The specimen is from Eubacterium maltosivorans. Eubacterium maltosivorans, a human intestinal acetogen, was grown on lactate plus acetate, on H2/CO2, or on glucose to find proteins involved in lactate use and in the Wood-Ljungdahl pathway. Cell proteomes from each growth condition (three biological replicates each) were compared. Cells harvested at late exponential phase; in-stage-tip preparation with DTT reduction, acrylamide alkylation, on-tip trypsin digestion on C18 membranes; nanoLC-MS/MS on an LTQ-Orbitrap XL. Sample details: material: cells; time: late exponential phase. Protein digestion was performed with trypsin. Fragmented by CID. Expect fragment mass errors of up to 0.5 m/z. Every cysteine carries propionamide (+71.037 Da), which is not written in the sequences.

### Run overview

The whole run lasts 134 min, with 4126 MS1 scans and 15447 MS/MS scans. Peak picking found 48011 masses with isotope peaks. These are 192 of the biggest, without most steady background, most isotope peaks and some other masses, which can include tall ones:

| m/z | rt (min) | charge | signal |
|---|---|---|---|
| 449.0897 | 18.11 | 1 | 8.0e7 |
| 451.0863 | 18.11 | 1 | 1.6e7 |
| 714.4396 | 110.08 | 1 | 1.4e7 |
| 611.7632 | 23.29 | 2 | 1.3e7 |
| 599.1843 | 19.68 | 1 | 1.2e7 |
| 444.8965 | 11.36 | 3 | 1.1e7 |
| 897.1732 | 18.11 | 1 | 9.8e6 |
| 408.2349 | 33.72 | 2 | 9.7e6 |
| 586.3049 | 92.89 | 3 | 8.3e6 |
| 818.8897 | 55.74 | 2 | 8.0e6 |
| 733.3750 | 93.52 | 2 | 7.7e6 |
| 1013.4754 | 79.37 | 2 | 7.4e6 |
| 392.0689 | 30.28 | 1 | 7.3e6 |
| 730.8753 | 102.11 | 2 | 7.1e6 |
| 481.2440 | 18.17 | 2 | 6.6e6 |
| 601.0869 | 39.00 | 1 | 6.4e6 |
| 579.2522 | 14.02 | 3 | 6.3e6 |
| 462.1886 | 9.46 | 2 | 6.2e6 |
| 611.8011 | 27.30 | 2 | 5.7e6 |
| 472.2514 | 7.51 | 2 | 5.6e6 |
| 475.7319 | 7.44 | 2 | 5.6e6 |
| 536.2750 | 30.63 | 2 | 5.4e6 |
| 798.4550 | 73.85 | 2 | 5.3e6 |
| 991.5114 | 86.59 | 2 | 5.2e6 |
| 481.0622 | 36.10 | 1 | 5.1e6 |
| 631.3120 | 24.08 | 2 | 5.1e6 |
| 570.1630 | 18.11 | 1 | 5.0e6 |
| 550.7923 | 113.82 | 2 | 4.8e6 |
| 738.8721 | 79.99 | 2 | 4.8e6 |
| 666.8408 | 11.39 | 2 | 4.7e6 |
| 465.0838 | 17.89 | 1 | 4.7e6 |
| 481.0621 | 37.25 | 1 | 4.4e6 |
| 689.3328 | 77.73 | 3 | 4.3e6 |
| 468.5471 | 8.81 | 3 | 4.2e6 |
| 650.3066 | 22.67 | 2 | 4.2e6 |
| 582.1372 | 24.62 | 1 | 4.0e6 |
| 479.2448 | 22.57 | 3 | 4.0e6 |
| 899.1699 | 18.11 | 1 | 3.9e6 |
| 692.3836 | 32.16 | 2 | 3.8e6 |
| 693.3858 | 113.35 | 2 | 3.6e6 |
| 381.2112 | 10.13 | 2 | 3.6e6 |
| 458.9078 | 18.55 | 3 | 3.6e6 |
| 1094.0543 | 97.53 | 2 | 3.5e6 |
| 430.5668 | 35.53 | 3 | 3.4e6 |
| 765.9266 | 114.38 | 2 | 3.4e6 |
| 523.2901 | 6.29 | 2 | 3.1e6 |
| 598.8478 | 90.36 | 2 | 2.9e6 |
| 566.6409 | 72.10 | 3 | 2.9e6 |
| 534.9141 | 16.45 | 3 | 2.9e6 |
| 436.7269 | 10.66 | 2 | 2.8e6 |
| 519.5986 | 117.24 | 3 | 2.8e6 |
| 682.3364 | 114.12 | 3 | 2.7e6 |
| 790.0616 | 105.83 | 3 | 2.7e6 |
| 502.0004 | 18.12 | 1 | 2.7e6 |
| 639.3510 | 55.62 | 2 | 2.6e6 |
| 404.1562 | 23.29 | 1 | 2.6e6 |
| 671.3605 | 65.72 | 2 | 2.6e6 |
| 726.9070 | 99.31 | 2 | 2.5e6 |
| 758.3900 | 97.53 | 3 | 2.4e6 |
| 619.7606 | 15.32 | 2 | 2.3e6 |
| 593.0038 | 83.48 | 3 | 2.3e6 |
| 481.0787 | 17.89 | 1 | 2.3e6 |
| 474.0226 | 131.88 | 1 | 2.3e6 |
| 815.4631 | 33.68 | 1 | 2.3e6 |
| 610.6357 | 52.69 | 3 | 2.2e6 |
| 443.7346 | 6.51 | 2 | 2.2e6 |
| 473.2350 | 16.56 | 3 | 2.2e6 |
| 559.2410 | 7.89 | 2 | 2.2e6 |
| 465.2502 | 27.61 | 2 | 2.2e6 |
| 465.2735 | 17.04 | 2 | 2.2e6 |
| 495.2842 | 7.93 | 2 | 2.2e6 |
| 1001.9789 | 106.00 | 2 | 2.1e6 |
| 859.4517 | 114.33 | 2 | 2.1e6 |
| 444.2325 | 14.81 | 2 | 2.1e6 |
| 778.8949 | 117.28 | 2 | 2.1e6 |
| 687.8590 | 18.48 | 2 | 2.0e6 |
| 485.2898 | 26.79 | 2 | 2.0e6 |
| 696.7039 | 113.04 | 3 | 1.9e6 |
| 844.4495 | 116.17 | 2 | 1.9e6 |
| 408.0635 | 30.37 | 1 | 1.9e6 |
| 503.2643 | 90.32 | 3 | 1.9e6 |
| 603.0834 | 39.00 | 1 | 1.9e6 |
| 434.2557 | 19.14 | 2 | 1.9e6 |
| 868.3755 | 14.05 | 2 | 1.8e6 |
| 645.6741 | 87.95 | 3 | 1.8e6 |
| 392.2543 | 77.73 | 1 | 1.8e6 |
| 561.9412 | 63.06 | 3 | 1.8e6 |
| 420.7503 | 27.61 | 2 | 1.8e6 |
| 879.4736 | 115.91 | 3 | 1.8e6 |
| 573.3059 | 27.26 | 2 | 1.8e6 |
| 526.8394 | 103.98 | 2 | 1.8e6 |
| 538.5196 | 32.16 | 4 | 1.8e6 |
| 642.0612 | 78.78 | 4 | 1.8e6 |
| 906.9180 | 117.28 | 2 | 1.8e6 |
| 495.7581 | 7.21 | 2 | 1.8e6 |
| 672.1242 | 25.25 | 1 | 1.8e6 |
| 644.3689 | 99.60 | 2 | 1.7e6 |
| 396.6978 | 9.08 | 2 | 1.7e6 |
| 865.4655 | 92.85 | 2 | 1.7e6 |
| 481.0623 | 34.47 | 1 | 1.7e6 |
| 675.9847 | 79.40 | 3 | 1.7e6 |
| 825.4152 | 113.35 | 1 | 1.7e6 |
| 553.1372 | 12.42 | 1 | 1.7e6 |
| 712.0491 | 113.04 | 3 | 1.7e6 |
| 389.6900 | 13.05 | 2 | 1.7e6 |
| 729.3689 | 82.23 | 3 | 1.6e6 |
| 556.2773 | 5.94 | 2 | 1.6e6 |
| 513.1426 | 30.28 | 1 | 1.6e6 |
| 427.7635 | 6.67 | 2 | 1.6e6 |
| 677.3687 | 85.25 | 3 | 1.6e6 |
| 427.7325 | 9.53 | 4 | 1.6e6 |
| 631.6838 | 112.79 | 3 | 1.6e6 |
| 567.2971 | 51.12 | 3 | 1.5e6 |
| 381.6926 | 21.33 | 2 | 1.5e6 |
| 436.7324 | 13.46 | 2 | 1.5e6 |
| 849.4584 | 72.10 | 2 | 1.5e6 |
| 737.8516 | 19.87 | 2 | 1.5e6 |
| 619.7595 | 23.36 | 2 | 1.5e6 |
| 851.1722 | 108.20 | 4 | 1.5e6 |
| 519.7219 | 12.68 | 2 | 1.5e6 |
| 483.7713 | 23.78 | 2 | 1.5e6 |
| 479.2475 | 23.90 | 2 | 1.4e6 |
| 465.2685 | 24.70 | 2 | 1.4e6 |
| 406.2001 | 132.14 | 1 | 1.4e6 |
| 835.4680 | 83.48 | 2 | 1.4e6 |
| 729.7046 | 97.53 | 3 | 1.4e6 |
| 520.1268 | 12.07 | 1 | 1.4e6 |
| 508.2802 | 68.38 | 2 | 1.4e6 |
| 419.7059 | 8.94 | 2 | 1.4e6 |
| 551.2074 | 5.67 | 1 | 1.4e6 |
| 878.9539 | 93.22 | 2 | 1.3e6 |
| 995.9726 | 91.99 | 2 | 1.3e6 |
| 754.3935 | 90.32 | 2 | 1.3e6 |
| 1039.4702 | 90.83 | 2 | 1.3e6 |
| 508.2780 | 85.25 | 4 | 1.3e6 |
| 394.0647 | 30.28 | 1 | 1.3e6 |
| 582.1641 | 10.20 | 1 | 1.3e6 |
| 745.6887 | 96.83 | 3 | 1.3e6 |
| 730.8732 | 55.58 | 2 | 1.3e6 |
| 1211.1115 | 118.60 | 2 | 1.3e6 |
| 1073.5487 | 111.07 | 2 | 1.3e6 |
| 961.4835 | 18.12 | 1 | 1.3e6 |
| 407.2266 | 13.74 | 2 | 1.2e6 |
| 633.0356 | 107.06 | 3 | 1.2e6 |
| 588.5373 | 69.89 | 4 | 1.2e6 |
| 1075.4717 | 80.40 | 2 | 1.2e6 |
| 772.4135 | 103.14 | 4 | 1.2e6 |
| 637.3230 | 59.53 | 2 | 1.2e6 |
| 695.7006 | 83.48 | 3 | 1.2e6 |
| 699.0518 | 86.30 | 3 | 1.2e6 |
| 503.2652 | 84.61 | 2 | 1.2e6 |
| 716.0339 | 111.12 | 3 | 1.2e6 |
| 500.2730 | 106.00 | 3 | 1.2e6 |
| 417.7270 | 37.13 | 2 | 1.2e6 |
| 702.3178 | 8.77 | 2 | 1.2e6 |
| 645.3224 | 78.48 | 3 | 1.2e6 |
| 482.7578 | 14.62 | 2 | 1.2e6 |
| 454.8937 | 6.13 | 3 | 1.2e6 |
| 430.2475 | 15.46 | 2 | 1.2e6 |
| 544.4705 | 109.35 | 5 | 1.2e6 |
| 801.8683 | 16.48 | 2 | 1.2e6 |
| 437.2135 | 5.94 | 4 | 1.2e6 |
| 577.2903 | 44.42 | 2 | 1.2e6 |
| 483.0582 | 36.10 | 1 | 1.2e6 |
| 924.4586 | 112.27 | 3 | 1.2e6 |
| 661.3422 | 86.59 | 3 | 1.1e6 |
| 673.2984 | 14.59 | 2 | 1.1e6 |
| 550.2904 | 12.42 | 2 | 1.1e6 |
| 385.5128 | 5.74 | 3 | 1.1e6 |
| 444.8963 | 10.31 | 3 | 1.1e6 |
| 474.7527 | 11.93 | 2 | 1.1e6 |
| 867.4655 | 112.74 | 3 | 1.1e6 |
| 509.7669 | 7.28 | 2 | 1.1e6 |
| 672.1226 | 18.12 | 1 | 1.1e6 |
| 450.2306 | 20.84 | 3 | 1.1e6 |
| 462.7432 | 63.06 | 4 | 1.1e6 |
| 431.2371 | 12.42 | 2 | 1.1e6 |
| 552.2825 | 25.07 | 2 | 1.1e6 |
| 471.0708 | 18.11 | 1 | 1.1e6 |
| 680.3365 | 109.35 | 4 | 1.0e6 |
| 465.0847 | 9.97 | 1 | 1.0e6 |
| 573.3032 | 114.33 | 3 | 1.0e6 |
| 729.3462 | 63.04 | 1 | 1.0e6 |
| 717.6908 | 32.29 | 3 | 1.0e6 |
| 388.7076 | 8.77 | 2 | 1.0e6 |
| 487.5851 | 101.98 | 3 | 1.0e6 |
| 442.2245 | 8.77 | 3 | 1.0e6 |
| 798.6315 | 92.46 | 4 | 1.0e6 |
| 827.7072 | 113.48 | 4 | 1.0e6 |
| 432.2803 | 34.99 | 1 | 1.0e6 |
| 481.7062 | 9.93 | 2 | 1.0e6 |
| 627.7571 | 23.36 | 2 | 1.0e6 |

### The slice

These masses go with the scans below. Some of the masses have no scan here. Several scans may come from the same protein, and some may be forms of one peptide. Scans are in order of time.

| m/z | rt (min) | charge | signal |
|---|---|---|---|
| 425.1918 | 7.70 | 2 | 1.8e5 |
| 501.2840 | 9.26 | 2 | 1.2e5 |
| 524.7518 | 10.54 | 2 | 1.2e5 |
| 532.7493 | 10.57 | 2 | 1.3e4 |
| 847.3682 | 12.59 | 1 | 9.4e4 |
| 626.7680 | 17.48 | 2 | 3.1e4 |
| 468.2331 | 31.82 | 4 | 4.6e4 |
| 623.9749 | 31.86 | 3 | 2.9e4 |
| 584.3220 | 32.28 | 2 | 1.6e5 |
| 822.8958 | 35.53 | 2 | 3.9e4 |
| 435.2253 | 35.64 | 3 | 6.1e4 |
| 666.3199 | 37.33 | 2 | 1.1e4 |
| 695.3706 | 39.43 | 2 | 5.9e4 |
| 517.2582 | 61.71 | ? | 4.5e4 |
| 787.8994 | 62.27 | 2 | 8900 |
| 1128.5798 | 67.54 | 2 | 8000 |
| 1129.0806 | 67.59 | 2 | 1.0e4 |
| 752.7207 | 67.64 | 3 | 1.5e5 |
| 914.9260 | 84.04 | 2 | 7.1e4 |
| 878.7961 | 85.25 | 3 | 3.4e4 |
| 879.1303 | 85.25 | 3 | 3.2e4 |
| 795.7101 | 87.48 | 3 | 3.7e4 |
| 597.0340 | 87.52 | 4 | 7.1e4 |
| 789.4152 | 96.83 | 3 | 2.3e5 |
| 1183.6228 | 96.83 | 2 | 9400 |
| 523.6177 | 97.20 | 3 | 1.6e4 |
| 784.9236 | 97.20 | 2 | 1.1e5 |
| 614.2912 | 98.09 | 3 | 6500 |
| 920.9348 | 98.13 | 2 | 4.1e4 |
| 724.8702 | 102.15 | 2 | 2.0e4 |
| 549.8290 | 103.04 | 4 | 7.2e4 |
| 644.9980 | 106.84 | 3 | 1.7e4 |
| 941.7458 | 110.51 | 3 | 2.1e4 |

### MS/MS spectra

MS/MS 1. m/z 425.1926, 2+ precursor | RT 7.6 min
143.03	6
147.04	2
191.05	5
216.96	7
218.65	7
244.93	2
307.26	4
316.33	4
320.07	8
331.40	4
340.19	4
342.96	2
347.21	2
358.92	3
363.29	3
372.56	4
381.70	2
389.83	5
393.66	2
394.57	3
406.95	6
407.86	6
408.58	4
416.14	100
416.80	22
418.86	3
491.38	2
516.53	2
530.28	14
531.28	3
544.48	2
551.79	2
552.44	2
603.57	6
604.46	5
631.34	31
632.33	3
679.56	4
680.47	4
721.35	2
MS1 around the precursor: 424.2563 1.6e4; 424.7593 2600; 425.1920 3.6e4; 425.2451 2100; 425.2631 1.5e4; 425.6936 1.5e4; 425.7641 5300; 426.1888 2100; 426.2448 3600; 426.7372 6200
Peaks accounted for: y(4) = 530.28 | y(5) = 631.34 | b(3) = 320.07 | a(2) = 191.05 | prec-H2O^2 = 416.14 | y(4) M+1 = 531.28 | y(5) M+1 = 632.33
Candidates, best first:
* SMTPEER, weak, 40%
Source protein: Signal recognition particle protein (ffh, A0A4P9CEZ4), if the peptide is right

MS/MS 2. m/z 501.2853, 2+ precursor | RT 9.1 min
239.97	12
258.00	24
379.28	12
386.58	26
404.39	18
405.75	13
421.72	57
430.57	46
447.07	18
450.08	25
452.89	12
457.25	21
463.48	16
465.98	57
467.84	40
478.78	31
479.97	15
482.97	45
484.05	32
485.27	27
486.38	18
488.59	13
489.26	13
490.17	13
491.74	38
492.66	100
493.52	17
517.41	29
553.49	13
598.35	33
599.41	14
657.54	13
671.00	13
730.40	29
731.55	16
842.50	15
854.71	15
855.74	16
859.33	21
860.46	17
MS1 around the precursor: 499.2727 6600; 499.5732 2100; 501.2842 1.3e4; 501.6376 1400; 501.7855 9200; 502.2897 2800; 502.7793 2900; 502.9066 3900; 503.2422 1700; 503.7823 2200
Peaks accounted for: y(3) = 404.39 | y(4) = 517.41 | y(6) = 730.40 | y(7) = 859.33 | y(7)^2 = 430.57 | y(8)^2 = 465.98 | b(6) = 598.35 | y(7)-NH3 = 842.50 | prec-H2O^2 = 492.66 | b(6) M+1 = 599.41 | y(6) M+1 = 731.55
Candidates, best first:
* AAENVLKEK, very strong, 99%
Source protein: Lipoprotein (CPZ25_017665, A0A4P9CBQ6)

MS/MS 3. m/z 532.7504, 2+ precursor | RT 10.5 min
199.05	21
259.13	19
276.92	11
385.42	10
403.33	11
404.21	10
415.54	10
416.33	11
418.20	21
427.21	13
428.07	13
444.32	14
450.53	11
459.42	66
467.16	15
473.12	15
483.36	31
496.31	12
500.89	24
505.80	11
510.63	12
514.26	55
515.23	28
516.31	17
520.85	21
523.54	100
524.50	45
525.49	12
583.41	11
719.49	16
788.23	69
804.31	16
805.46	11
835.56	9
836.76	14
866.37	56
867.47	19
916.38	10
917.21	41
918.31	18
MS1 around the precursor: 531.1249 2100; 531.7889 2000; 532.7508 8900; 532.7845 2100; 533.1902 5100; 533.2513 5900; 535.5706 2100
Peaks accounted for: y(2) = 276.92 | y(7) = 866.37 | y(8)^2 = 483.36 | b(2) = 199.05 | b(7) = 788.23 | b(8) = 917.21 | b(8)^2 = 459.42 | prec-H2O^2 = 523.54 | y(7) M+1 = 867.47 | b(8) M+1 = 918.31
Candidates, best first:
* VVEKM(+15.99)NAEE, very strong, 98%
Source protein: C_GCAxxG_C_C family protein (CPZ25_007970, A0A4P9C749)

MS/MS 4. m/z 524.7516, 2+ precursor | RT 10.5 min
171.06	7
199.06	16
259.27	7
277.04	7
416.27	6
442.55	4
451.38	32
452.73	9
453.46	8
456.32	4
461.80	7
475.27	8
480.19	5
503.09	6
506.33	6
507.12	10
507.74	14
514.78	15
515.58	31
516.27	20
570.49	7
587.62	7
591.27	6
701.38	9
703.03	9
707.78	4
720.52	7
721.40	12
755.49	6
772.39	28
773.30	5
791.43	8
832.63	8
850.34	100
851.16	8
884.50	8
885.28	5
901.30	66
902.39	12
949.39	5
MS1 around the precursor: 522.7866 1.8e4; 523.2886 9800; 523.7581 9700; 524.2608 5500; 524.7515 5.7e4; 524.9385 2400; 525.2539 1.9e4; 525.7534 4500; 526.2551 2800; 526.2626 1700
Relative to scan 3, the neutral mass is about 16.00 Da lighter. The peaks in common include that scan's b(2) and y(2). Shifted by that mass, divided by the ion's charge: scan 3's b(7) to 772.39, b(8) to 901.30, b(8)^2 to 451.38, y(7) to 850.34, y(8)^2 to 475.27.
Peaks accounted for: y(2) = 277.04 | y(6) = 721.40 | y(7) = 850.34 | y(8) = 949.39 | y(8)^2 = 475.27 | b(2) = 199.06 | b(4) = 456.32 | b(6) = 701.38 | b(7) = 772.39 | b(8) = 901.30 | b(8)^2 = 451.38 | b(7)-NH3 = 755.49 | b(8)-NH3 = 884.50 | a(2) = 171.06 | prec-H2O^2 = 515.58 | b(7) M+1 = 773.30 | y(7) M+1 = 851.16 | b(8) M+1 = 902.39
Candidates, best first:
* VVEKMNAEE, very strong, 99%
Source protein: C_GCAxxG_C_C family protein (CPZ25_007970, A0A4P9C749)

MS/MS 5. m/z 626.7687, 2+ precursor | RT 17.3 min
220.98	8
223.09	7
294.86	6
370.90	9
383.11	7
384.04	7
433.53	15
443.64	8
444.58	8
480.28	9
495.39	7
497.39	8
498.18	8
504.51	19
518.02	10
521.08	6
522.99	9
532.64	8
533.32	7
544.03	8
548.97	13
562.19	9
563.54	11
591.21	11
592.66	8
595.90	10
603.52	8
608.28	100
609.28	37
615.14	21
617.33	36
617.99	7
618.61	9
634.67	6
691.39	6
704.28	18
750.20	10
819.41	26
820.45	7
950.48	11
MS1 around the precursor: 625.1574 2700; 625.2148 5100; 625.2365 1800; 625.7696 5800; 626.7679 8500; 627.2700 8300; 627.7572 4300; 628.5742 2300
Peaks accounted for: y(5) = 562.19 | y(7) = 704.28 | y(8) = 819.41 | y(9) = 950.48 | y(10)^2 = 532.64 | b(5) = 548.97 | b(7) = 691.39 | a(5) = 521.08 | prec-H2O^2 = 617.33
Candidates, best first:
* GMNMDAAEGQTK, very strong, 99%
Source protein: Signal recognition particle protein (ffh, A0A4P9CEZ4)

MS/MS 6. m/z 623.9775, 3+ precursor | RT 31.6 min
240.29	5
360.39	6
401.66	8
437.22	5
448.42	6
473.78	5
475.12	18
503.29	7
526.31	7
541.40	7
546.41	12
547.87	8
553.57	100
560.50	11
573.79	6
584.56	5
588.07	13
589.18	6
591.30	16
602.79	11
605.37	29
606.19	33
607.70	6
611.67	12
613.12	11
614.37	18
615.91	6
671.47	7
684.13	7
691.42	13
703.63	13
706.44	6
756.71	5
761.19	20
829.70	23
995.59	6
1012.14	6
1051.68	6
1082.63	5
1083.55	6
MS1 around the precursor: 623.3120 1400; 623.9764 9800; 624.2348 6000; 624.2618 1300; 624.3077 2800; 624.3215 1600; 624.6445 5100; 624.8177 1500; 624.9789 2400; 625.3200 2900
Peaks accounted for: y(3) = 360.39 | y(8)^2 = 475.12 | y(13)^2 = 703.63 | y(14)^2 = 761.19 | y(15)^2 = 829.70 | y(15)^3 = 553.57 | y(16)^3 = 591.30 | b(10) = 1051.68 | b(10)^2 = 526.31 | b(6)-H2O = 605.37 | a(4) = 437.22 | y(6) or b(13)^2 = 691.42
Candidates, best first:
* VLHDASLADEKMAENAR, very strong, 99%
Source protein: ATPase (CPZ25_003350, A0A4P9C534)

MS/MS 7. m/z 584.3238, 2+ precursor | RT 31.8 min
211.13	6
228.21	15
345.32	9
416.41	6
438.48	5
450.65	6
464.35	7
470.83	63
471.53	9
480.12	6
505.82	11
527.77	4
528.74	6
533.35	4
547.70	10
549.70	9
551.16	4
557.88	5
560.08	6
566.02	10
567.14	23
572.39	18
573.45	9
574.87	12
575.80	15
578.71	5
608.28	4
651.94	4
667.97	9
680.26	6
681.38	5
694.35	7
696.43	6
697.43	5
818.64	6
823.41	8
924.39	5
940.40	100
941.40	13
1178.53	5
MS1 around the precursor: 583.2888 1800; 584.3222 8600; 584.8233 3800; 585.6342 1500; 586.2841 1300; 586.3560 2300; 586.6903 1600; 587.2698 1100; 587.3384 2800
Peaks accounted for: y(3) = 345.32 | y(4) = 416.41 | y(10) = 940.40 | y(10)^2 = 470.83 | y(11)^2 = 527.77 | b(2) = 228.21 | b(9) = 823.41 | b(10) = 924.39 | b(2)-NH3 = 211.13 | y(10) M+1 = 941.40
Candidates, best first:
* LNPDAGLAATPK, very strong, 99%
Source protein: Lipoprotein (CPZ25_017665, A0A4P9CBQ6)

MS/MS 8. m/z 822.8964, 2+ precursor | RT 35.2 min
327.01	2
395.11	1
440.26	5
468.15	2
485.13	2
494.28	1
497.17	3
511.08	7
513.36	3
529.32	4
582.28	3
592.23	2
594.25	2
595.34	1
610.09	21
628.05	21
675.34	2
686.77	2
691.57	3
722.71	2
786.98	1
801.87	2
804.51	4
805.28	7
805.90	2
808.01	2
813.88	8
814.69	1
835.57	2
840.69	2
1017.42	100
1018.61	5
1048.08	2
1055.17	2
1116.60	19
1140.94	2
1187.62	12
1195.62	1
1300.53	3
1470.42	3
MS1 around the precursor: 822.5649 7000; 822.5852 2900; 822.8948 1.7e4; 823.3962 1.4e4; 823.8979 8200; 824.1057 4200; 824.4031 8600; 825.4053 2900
Peaks accounted for: y(6) = 691.57 | y(9) = 1017.42 | y(10) = 1116.60 | y(11) = 1187.62 | y(12) = 1300.53 | b(6) = 529.32 | b(7) = 628.05 | b(5)-H2O = 440.26 | b(6)-H2O = 511.08 | b(7)-H2O = 610.09 | prec-H2O^2 = 813.88 | y(9) M+1 = 1018.61
Candidates, best first:
* DGATIAVPNDTTNEAR, very strong, 98%
Source protein: Lipoprotein (CPZ25_017665, A0A4P9CBQ6)

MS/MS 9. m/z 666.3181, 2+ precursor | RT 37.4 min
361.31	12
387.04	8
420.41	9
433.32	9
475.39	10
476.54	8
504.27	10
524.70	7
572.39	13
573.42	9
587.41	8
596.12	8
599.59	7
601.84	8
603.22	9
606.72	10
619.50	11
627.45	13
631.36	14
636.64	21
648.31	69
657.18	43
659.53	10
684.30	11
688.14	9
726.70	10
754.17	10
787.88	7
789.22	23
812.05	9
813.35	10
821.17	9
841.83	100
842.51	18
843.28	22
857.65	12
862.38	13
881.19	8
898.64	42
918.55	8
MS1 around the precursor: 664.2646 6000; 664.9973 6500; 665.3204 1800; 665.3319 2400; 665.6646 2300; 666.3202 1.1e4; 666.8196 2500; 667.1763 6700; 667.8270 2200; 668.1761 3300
Peaks accounted for: none made
Candidates, best first: no confident match

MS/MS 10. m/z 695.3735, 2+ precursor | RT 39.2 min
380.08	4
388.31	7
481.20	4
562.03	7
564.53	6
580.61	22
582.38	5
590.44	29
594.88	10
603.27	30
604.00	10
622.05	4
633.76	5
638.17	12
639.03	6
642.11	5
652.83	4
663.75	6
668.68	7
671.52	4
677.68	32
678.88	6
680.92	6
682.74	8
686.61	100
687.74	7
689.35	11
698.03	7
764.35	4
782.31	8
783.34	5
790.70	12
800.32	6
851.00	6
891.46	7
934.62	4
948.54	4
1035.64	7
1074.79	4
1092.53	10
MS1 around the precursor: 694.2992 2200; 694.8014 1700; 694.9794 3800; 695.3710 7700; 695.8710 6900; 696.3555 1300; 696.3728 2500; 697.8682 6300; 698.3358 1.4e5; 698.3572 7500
Peaks accounted for: y(3) = 388.31 | y(5) = 590.44 | y(6) = 689.35 | y(7) = 790.70 | y(8) = 891.46 | y(9) = 948.54 | y(10) = 1035.64 | y(11) = 1092.53 | y(12)^2 = 603.27 | b(9) = 800.32 | y(6)-H2O = 671.52 | b(7)-H2O = 582.38 | prec-H2O^2 = 686.61
Candidates, best first:
* IALGSGTTVSDVNR, very strong, 99%
Source protein: Signal recognition particle protein (ffh, A0A4P9CEZ4)

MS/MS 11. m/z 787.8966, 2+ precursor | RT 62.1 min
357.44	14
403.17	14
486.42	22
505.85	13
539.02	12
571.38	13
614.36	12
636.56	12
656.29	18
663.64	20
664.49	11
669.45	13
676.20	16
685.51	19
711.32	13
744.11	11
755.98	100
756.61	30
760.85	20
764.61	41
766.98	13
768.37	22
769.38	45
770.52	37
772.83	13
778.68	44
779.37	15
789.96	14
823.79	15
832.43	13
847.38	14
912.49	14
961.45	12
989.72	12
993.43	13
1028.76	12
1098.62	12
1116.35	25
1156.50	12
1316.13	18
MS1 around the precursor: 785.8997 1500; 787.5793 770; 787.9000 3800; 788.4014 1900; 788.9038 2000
Peaks accounted for: y(4) = 486.42 | y(5) = 614.36 | y(6) = 711.32 | y(11)^2 = 636.56 | b(3) = 403.17 | b(8) = 961.45 | b(7)-NH3 = 847.38 | prec-H2O^2 = 778.68
Candidates, best first:
* (+42.01)-M(+15.99)NVNFEAPKPEIK, very strong, 99%
Source protein: Glycerol dehydratase (CPZ25_010700, A0A4P9C8M5)

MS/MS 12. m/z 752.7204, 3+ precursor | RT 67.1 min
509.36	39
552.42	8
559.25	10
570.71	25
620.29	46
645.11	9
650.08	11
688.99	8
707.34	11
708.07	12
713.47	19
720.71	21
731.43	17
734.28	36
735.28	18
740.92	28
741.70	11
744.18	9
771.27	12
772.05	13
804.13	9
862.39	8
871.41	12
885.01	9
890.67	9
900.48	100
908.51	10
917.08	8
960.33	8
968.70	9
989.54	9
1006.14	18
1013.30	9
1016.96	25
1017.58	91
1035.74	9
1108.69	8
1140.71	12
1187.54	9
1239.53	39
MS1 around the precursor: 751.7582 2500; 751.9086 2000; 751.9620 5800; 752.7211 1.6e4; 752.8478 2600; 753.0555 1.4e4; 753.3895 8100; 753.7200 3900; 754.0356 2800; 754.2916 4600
Relative to scan 8, this peptide measures about 611.36 Da heavier. Shared peaks include scan 8's y(9) and y(11). Shifted by that mass: that scan's b(6) to 1140.71 (b(12) here), b(7) to 1239.53 (b(13) here).
Peaks accounted for: y(9) = 1017.58 | y(9)^2 = 509.36 | y(11) = 1187.54 | b(12) = 1140.71 | b(13) = 1239.53 | b(13)^2 = 620.29 | b(20)^2 = 1006.14
Candidates, best first:
* ALADLKDGATIAVPNDTTNEAR, weak, 60%
Source protein: Lipoprotein (CPZ25_017665, A0A4P9CBQ6), if the peptide is right

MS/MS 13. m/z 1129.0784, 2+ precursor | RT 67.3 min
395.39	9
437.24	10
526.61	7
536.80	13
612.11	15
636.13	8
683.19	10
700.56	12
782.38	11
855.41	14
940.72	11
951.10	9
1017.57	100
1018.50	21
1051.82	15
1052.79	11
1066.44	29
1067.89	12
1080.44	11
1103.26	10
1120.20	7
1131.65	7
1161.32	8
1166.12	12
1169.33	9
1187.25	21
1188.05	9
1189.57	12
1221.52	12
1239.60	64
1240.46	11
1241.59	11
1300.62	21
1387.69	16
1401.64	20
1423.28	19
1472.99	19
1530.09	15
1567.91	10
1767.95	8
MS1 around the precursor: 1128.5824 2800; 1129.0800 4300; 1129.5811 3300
Peaks accounted for: y(9) = 1017.57 | y(12) = 1300.62 | y(13) = 1401.64 | b(6) = 612.11 | b(9) = 855.41 | b(13) = 1239.60 | b(18) = 1767.95 | b(13)-H2O = 1221.52 | y(9) M+1 = 1018.50 | b(13) M+1 = 1240.46
Candidates, best first:
* ALADLKDGATIAVPNDTTNEAR with an M+1 precursor, strong, 90%
Source protein: Lipoprotein (CPZ25_017665, A0A4P9CBQ6)

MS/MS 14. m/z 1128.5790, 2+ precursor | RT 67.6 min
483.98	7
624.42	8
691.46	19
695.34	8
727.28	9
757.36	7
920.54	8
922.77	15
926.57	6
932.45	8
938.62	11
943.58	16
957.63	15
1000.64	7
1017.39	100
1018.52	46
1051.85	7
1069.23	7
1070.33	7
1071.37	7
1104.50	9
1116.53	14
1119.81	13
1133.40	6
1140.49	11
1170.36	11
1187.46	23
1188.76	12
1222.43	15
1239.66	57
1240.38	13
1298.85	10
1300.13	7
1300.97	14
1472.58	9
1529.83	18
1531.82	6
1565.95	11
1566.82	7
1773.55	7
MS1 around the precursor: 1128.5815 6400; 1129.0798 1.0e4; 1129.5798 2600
Against scan 8, the neutral mass is about 611.37 Da heavier. The peaks in common include that scan's y(6), y(9), y(10) and y(11). Shifted by that mass: scan 8's b(6) to 1140.49 (b(12) here), b(7) to 1239.66 (b(13) here).
Peaks accounted for: y(6) = 691.46 | y(8) = 920.54 | y(9) = 1017.39 | y(10) = 1116.53 | y(11) = 1187.46 | y(14) = 1472.58 | y(15) = 1529.83 | y(18)^2 = 943.58 | b(7) = 727.28 | b(12) = 1140.49 | b(13) = 1239.66 | b(16) = 1565.95 | b(10)-H2O = 938.62 | prec-H2O^2 = 1119.81 | y(9) M+1 = 1018.52 | b(16) M+1 = 1566.82
Candidates, best first:
* ALADLKDGATIAVPNDTTNEAR, very strong, 99%
Source protein: Lipoprotein (CPZ25_017665, A0A4P9CBQ6)

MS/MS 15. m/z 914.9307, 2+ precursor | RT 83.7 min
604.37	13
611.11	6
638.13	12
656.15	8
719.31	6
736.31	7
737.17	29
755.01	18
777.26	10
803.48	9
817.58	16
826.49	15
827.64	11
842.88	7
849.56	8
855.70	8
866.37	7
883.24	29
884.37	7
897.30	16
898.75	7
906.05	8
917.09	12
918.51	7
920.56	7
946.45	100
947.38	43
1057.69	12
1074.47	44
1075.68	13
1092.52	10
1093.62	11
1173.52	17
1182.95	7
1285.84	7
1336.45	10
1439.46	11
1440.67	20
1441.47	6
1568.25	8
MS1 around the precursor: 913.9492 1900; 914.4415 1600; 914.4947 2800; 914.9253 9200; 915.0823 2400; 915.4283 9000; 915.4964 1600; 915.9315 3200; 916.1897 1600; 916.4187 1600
Peaks accounted for: y(5) = 604.37 | y(7) = 849.56 | y(8) = 946.45 | y(9) = 1074.47 | y(10) = 1173.52 | y(11) = 1336.45 | y(13)^2 = 777.26 | b(5) = 656.15 | b(6) = 755.01 | b(7) = 883.24 | b(12) = 1439.46 | b(5)-H2O = 638.13 | b(6)-H2O = 737.17 | b(7)-NH3 = 866.37 | prec-H2O^2 = 906.05 | b(7) M+1 = 884.37 | y(8) M+1 = 947.38
Candidates, best first:
* EFTDYVQPNMTLENK, very strong, 99%
Source protein: Lipoprotein (CPZ25_017665, A0A4P9CBQ6)

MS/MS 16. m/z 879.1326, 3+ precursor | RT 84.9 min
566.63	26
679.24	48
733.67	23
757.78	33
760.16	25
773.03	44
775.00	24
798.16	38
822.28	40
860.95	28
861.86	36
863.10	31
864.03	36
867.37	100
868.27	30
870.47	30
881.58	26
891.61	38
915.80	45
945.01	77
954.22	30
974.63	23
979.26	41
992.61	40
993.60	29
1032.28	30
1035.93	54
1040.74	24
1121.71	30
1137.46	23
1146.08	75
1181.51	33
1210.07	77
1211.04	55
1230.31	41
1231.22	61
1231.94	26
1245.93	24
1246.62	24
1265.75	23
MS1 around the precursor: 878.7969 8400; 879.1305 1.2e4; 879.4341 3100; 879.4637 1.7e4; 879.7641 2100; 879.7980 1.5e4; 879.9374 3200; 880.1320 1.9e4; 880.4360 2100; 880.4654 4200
Peaks accounted for: y(8) = 891.61 | y(9) = 992.61 | y(10) = 1121.71 | b(15)^2 = 757.78 | b(16)^2 = 822.28 | b(22)^2 = 1146.08 | b(23)^2 = 1181.51 | b(24)^2 = 1231.22 | y(9)-H2O = 974.63 | y(12)-NH3 = 1246.62 | b(22)-H2O^2 or b(22)-NH3^2 = 1137.46 | y(9) M+1 = 993.60
Candidates, best first:
* VSDALAKEEKDSVAAQ(+0.98)TYANVVAVR, weak, 55%
* VSDALAKEEKDSVAAQTYANVVAVR with an M+1 precursor, very weak, 25%
Source protein: Lipoprotein (CPZ25_017665, A0A4P9CBQ6), if the peptide is right

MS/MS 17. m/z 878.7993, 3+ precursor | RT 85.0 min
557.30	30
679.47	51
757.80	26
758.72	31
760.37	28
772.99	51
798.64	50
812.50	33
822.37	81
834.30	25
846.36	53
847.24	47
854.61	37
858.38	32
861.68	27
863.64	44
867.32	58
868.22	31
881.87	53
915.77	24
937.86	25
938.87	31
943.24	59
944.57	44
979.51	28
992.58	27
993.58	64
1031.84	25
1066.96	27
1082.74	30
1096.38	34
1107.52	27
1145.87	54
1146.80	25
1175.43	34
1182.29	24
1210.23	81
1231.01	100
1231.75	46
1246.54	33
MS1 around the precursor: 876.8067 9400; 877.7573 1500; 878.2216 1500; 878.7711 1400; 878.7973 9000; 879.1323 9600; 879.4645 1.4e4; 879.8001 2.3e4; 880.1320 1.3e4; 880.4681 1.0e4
Peaks accounted for: y(9) = 992.58 | y(16)^2 = 846.36 | b(6) = 557.30 | b(15)^2 = 757.80 | b(16)^2 = 822.37 | b(21)^2 = 1096.38 | b(22)^2 = 1145.87 | b(24)^2 = 1231.01
Candidates, best first:
* VSDALAKEEKDSVAAQTYANVVAVR, strong, 90%
Source protein: Lipoprotein (CPZ25_017665, A0A4P9CBQ6)

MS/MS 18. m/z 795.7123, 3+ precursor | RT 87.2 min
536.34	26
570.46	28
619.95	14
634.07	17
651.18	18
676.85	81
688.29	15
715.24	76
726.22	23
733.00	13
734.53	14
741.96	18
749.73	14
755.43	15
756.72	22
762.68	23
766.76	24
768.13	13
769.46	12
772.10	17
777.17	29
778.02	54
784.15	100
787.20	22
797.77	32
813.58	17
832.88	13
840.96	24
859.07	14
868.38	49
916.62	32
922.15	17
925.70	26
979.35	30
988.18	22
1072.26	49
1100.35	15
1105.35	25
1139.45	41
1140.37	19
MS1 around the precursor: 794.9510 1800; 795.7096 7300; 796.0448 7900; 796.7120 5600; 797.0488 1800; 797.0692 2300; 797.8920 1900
Peaks accounted for: y(4) = 536.34 | y(5) = 651.18 | y(9) = 1139.45 | y(9)^2 = 570.46 | y(12)^2 = 766.76 | y(14)^2 = 922.15 | y(15)^2 = 979.35 | y(16)^3 = 676.85 | y(17)^2 = 1072.26 | y(17)^3 = 715.24 | b(14)^2 = 868.38 | b(15)^2 = 925.70 | b(6)-H2O = 688.29 | b(14)-H2O^2 = 859.07 | b(15)-H2O^2 = 916.62 | y(9) M+1 = 1140.37
Candidates, best first:
* ELDANYFQHKPYLDDFNQK, strong, 90%
Source protein: Lipoprotein (CPZ25_017665, A0A4P9CBQ6)

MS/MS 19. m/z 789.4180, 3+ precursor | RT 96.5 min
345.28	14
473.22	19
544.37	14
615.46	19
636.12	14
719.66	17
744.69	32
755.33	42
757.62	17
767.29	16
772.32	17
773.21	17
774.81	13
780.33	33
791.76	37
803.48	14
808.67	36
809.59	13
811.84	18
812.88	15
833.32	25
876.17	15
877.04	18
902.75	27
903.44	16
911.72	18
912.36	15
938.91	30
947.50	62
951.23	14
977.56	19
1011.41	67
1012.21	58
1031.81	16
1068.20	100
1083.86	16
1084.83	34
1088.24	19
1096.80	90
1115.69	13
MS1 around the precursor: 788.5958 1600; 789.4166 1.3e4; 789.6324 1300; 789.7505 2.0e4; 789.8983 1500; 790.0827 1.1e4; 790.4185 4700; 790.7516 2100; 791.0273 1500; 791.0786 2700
Peaks accounted for: y(3) = 345.28 | y(4) = 473.22 | y(5) = 544.37 | y(6) = 615.46 | y(7) = 744.69 | b(13)^2 = 755.33 | b(14)^2 = 811.84 | b(17)^2 = 947.50 | b(18)^2 = 1011.41 | b(19)^2 = 1068.20 | b(20)^2 = 1096.80 | b(16)^2 or b(8) = 912.36
Candidates, best first:
* DITENPKNLNIQELEAAQLGR, strong, 90%
Source protein: Lipoprotein (CPZ25_017665, A0A4P9CBQ6)

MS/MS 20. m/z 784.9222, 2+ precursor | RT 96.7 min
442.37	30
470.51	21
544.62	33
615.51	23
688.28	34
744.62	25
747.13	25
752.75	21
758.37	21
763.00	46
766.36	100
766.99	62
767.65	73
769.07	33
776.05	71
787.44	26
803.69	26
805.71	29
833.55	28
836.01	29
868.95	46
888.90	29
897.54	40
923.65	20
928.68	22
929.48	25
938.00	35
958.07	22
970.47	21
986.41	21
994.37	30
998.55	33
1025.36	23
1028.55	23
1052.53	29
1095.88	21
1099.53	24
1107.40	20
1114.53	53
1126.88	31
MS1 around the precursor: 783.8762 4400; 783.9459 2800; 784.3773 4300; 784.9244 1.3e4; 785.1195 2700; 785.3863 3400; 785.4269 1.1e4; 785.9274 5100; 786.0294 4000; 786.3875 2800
Against scan 19, the neutral mass is about 797.40 Da lighter. Recurring here: that scan's y(5), y(6) and y(7).
Peaks accounted for: y(5) = 544.62 | y(6) = 615.51 | y(7) = 744.62 | y(10) = 1114.53 | prec-H2O^2 = 776.05
Candidates, best first:
* NLNIQELEAAQLGR, strong, 90%
Source protein: Lipoprotein (CPZ25_017665, A0A4P9CBQ6)

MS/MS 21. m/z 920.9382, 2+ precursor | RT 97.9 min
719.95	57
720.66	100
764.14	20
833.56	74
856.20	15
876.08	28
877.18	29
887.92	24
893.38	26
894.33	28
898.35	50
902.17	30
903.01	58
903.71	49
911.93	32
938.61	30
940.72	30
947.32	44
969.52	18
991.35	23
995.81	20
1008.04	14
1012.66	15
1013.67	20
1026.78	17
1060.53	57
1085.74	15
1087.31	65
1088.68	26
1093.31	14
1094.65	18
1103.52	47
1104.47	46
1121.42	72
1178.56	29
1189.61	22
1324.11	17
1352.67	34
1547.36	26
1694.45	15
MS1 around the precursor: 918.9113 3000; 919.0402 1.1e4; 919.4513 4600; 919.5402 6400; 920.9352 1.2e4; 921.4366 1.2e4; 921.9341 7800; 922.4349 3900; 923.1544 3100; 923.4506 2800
Peaks accounted for: y(7) = 833.56 | y(8) = 947.32 | y(9) = 1060.53 | y(10) = 1189.61 | y(11) = 1352.67 | b(8) = 894.33 | b(10) = 1121.42 | b(7)-NH3 = 764.14 | b(8)-NH3 = 877.18 | b(9)-NH3 = 991.35 | b(10)-H2O = 1103.52 | prec-H2O^2 = 911.93
Candidates, best first:
* TGNSEYELNLPEEAFK, very strong, 99%
Source protein: C_GCAxxG_C_C family protein (CPZ25_007970, A0A4P9C749)

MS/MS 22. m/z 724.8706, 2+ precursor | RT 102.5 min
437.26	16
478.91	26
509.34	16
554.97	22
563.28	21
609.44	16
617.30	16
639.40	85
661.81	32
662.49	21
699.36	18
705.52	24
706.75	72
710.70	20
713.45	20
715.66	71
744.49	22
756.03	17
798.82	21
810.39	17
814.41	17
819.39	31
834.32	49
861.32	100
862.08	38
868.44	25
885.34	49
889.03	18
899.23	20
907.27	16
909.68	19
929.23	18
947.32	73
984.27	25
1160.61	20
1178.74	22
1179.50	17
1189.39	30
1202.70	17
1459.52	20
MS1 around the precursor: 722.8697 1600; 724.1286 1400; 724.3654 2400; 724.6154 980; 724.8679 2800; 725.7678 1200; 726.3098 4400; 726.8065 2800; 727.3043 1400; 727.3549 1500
Peaks accounted for: y(5) = 563.28 | y(7) = 705.52 | y(8) = 834.32 | y(9) = 947.32 | y(11) = 1178.74 | y(12)^2 = 639.40 | b(8) = 814.41 | b(9) = 885.34 | b(12) = 1202.70 | y(6)-NH3 = 617.30 | prec-H2O^2 = 715.66
Candidates, best first:
* GLVGCIEAADAMVK with an M+1 precursor, strong, 90%
Source protein: Propanediol utilization microcompartment protein PduA (pduA, A0A4P9C8G1)

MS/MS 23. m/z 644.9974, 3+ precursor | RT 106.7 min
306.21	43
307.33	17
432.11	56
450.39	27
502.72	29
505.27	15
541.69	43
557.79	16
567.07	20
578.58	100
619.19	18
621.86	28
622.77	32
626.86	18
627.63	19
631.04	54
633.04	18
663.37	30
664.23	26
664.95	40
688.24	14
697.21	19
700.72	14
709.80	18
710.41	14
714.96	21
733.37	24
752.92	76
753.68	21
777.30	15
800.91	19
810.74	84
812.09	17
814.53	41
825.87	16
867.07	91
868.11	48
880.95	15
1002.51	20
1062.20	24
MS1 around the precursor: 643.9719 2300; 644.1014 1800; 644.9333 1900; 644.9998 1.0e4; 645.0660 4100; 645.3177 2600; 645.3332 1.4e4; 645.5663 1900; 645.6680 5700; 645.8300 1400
Peaks accounted for: y(2) = 306.21 | y(6) = 733.37 | y(12)^2 = 709.80 | y(13)^2 = 752.92 | y(14)^2 = 810.74 | y(15)^2 = 867.07 | y(15)^3 = 578.58 | b(15)^2 = 814.53
Candidates, best first:
* SILDSINKAEERAAEMR, very strong, 99%
Source protein: ATPase (CPZ25_003350, A0A4P9C534)

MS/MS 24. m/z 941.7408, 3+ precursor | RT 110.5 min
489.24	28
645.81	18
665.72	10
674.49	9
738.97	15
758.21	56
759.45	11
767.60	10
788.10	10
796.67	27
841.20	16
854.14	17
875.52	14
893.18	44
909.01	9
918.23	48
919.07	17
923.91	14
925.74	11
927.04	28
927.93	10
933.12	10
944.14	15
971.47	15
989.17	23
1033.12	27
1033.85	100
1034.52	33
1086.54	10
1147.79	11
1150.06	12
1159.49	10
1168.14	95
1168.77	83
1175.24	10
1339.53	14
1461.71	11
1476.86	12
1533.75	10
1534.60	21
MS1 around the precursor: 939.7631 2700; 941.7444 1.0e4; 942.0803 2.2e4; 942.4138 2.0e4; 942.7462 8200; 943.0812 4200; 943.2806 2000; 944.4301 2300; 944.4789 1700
Peaks accounted for: y(4) = 489.24 | y(7) = 758.21 | y(9) = 971.47 | y(14) = 1476.86 | y(14)^2 = 738.97 | y(15) = 1533.75 | y(15)^2 = 767.60 | y(16)^2 = 841.20 | y(18)^2 = 918.23 | b(8) = 875.52 | b(11) = 1086.54 | b(13)^2 = 645.81 | b(14)^2 = 674.49 | b(16)^2 = 796.67 | b(19)^2 = 927.04 | b(21)^2 = 1033.85 | b(24)^2 = 1168.14 | b(27)^3 = 893.18 | y(18)-H2O^2 = 909.01
Candidates, best first:
* SFGNHFGQGGPGFGPFGGFGRPGDPEDE, strong, 90%
Source protein: MarR family transcriptional regulator (CPZ25_000930, A0A4P9C3K2)

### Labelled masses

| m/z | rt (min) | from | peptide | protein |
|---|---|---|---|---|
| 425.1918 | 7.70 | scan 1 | SMTPEER (only a guess) | ffh, if the peptide is right |
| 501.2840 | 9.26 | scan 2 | AAENVLKEK | Lipoprotein (A0A4P9CBQ6) |
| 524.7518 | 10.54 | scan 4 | VVEKMNAEE | C_GCAxxG_C_C family protein (A0A4P9C749) |
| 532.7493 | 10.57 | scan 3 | VVEKM(+15.99)NAEE | C_GCAxxG_C_C family protein (A0A4P9C749) |
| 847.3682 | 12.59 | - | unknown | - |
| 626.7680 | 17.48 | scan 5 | GMNMDAAEGQTK | ffh |
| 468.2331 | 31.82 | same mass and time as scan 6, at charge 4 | VLHDASLADEKMAENAR | ATPase (A0A4P9C534) |
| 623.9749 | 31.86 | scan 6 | VLHDASLADEKMAENAR | ATPase (A0A4P9C534) |
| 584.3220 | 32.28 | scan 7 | LNPDAGLAATPK | Lipoprotein (A0A4P9CBQ6) |
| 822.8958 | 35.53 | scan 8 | DGATIAVPNDTTNEAR | Lipoprotein (A0A4P9CBQ6) |
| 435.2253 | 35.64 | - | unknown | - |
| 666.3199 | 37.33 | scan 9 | unknown | - |
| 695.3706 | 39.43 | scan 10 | IALGSGTTVSDVNR | ffh |
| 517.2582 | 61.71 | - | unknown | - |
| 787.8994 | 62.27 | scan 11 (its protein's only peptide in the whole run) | (+42.01)-M(+15.99)NVNFEAPKPEIK | Glycerol dehydratase (A0A4P9C8M5) (rests on one peptide) |
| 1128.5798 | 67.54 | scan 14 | ALADLKDGATIAVPNDTTNEAR | Lipoprotein (A0A4P9CBQ6) |
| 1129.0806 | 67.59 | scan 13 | ALADLKDGATIAVPNDTTNEAR with an M+1 precursor | Lipoprotein (A0A4P9CBQ6) |
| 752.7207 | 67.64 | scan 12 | ALADLKDGATIAVPNDTTNEAR (uncertain) | Lipoprotein (A0A4P9CBQ6), if the peptide is right |
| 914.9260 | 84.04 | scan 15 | EFTDYVQPNMTLENK | Lipoprotein (A0A4P9CBQ6) |
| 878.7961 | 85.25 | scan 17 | VSDALAKEEKDSVAAQTYANVVAVR | Lipoprotein (A0A4P9CBQ6) |
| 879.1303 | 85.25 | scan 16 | VSDALAKEEKDSVAAQ(+0.98)TYANVVAVR (uncertain) | Lipoprotein (A0A4P9CBQ6), if the peptide is right |
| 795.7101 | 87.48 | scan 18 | ELDANYFQHKPYLDDFNQK | Lipoprotein (A0A4P9CBQ6) |
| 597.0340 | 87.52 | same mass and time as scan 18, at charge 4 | ELDANYFQHKPYLDDFNQK | Lipoprotein (A0A4P9CBQ6) |
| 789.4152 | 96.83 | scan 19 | DITENPKNLNIQELEAAQLGR | Lipoprotein (A0A4P9CBQ6) |
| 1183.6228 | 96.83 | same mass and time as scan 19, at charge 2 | DITENPKNLNIQELEAAQLGR | Lipoprotein (A0A4P9CBQ6) |
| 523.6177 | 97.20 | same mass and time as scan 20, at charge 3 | NLNIQELEAAQLGR | Lipoprotein (A0A4P9CBQ6) |
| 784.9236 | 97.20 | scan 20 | NLNIQELEAAQLGR | Lipoprotein (A0A4P9CBQ6) |
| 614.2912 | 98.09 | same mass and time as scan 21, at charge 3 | TGNSEYELNLPEEAFK | C_GCAxxG_C_C family protein (A0A4P9C749) |
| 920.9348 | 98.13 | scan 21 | TGNSEYELNLPEEAFK | C_GCAxxG_C_C family protein (A0A4P9C749) |
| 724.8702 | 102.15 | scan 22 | GLVGCIEAADAMVK with an M+1 precursor | pduA |
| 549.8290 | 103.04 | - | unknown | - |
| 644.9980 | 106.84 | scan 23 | SILDSINKAEERAAEMR | ATPase (A0A4P9C534) |
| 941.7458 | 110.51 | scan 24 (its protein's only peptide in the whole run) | SFGNHFGQGGPGFGPFGGFGRPGDPEDE | MarR family transcriptional regulator (A0A4P9C3K2) (rests on one peptide) |

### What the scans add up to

- Scans 2, 7, 8, 13, 14, 15, 17, 18, 19 and 20: 9 peptides of Lipoprotein (CPZ25_017665, A0A4P9CBQ6). These scans cover residues 54-62, 70-103, 128-149, 162-194 and 216-240 of its 277 residues. Scans 12 and 16 may belong here too.
- Scans 3, 4 and 21: 2 peptides of C_GCAxxG_C_C family protein (CPZ25_007970, A0A4P9C749). These scans cover residues 35-50 and 138-146 of its 146 residues.
- Scans 5 and 10: 2 peptides of Signal recognition particle protein (ffh, A0A4P9CEZ4). These scans cover residues 364-375 and 403-416 of its 448 residues. Scan 1 may belong here too.
- Scans 6 and 23: 2 peptides of ATPase (CPZ25_003350, A0A4P9C534). These scans cover residues 2-18 and 69-85 of its 102 residues.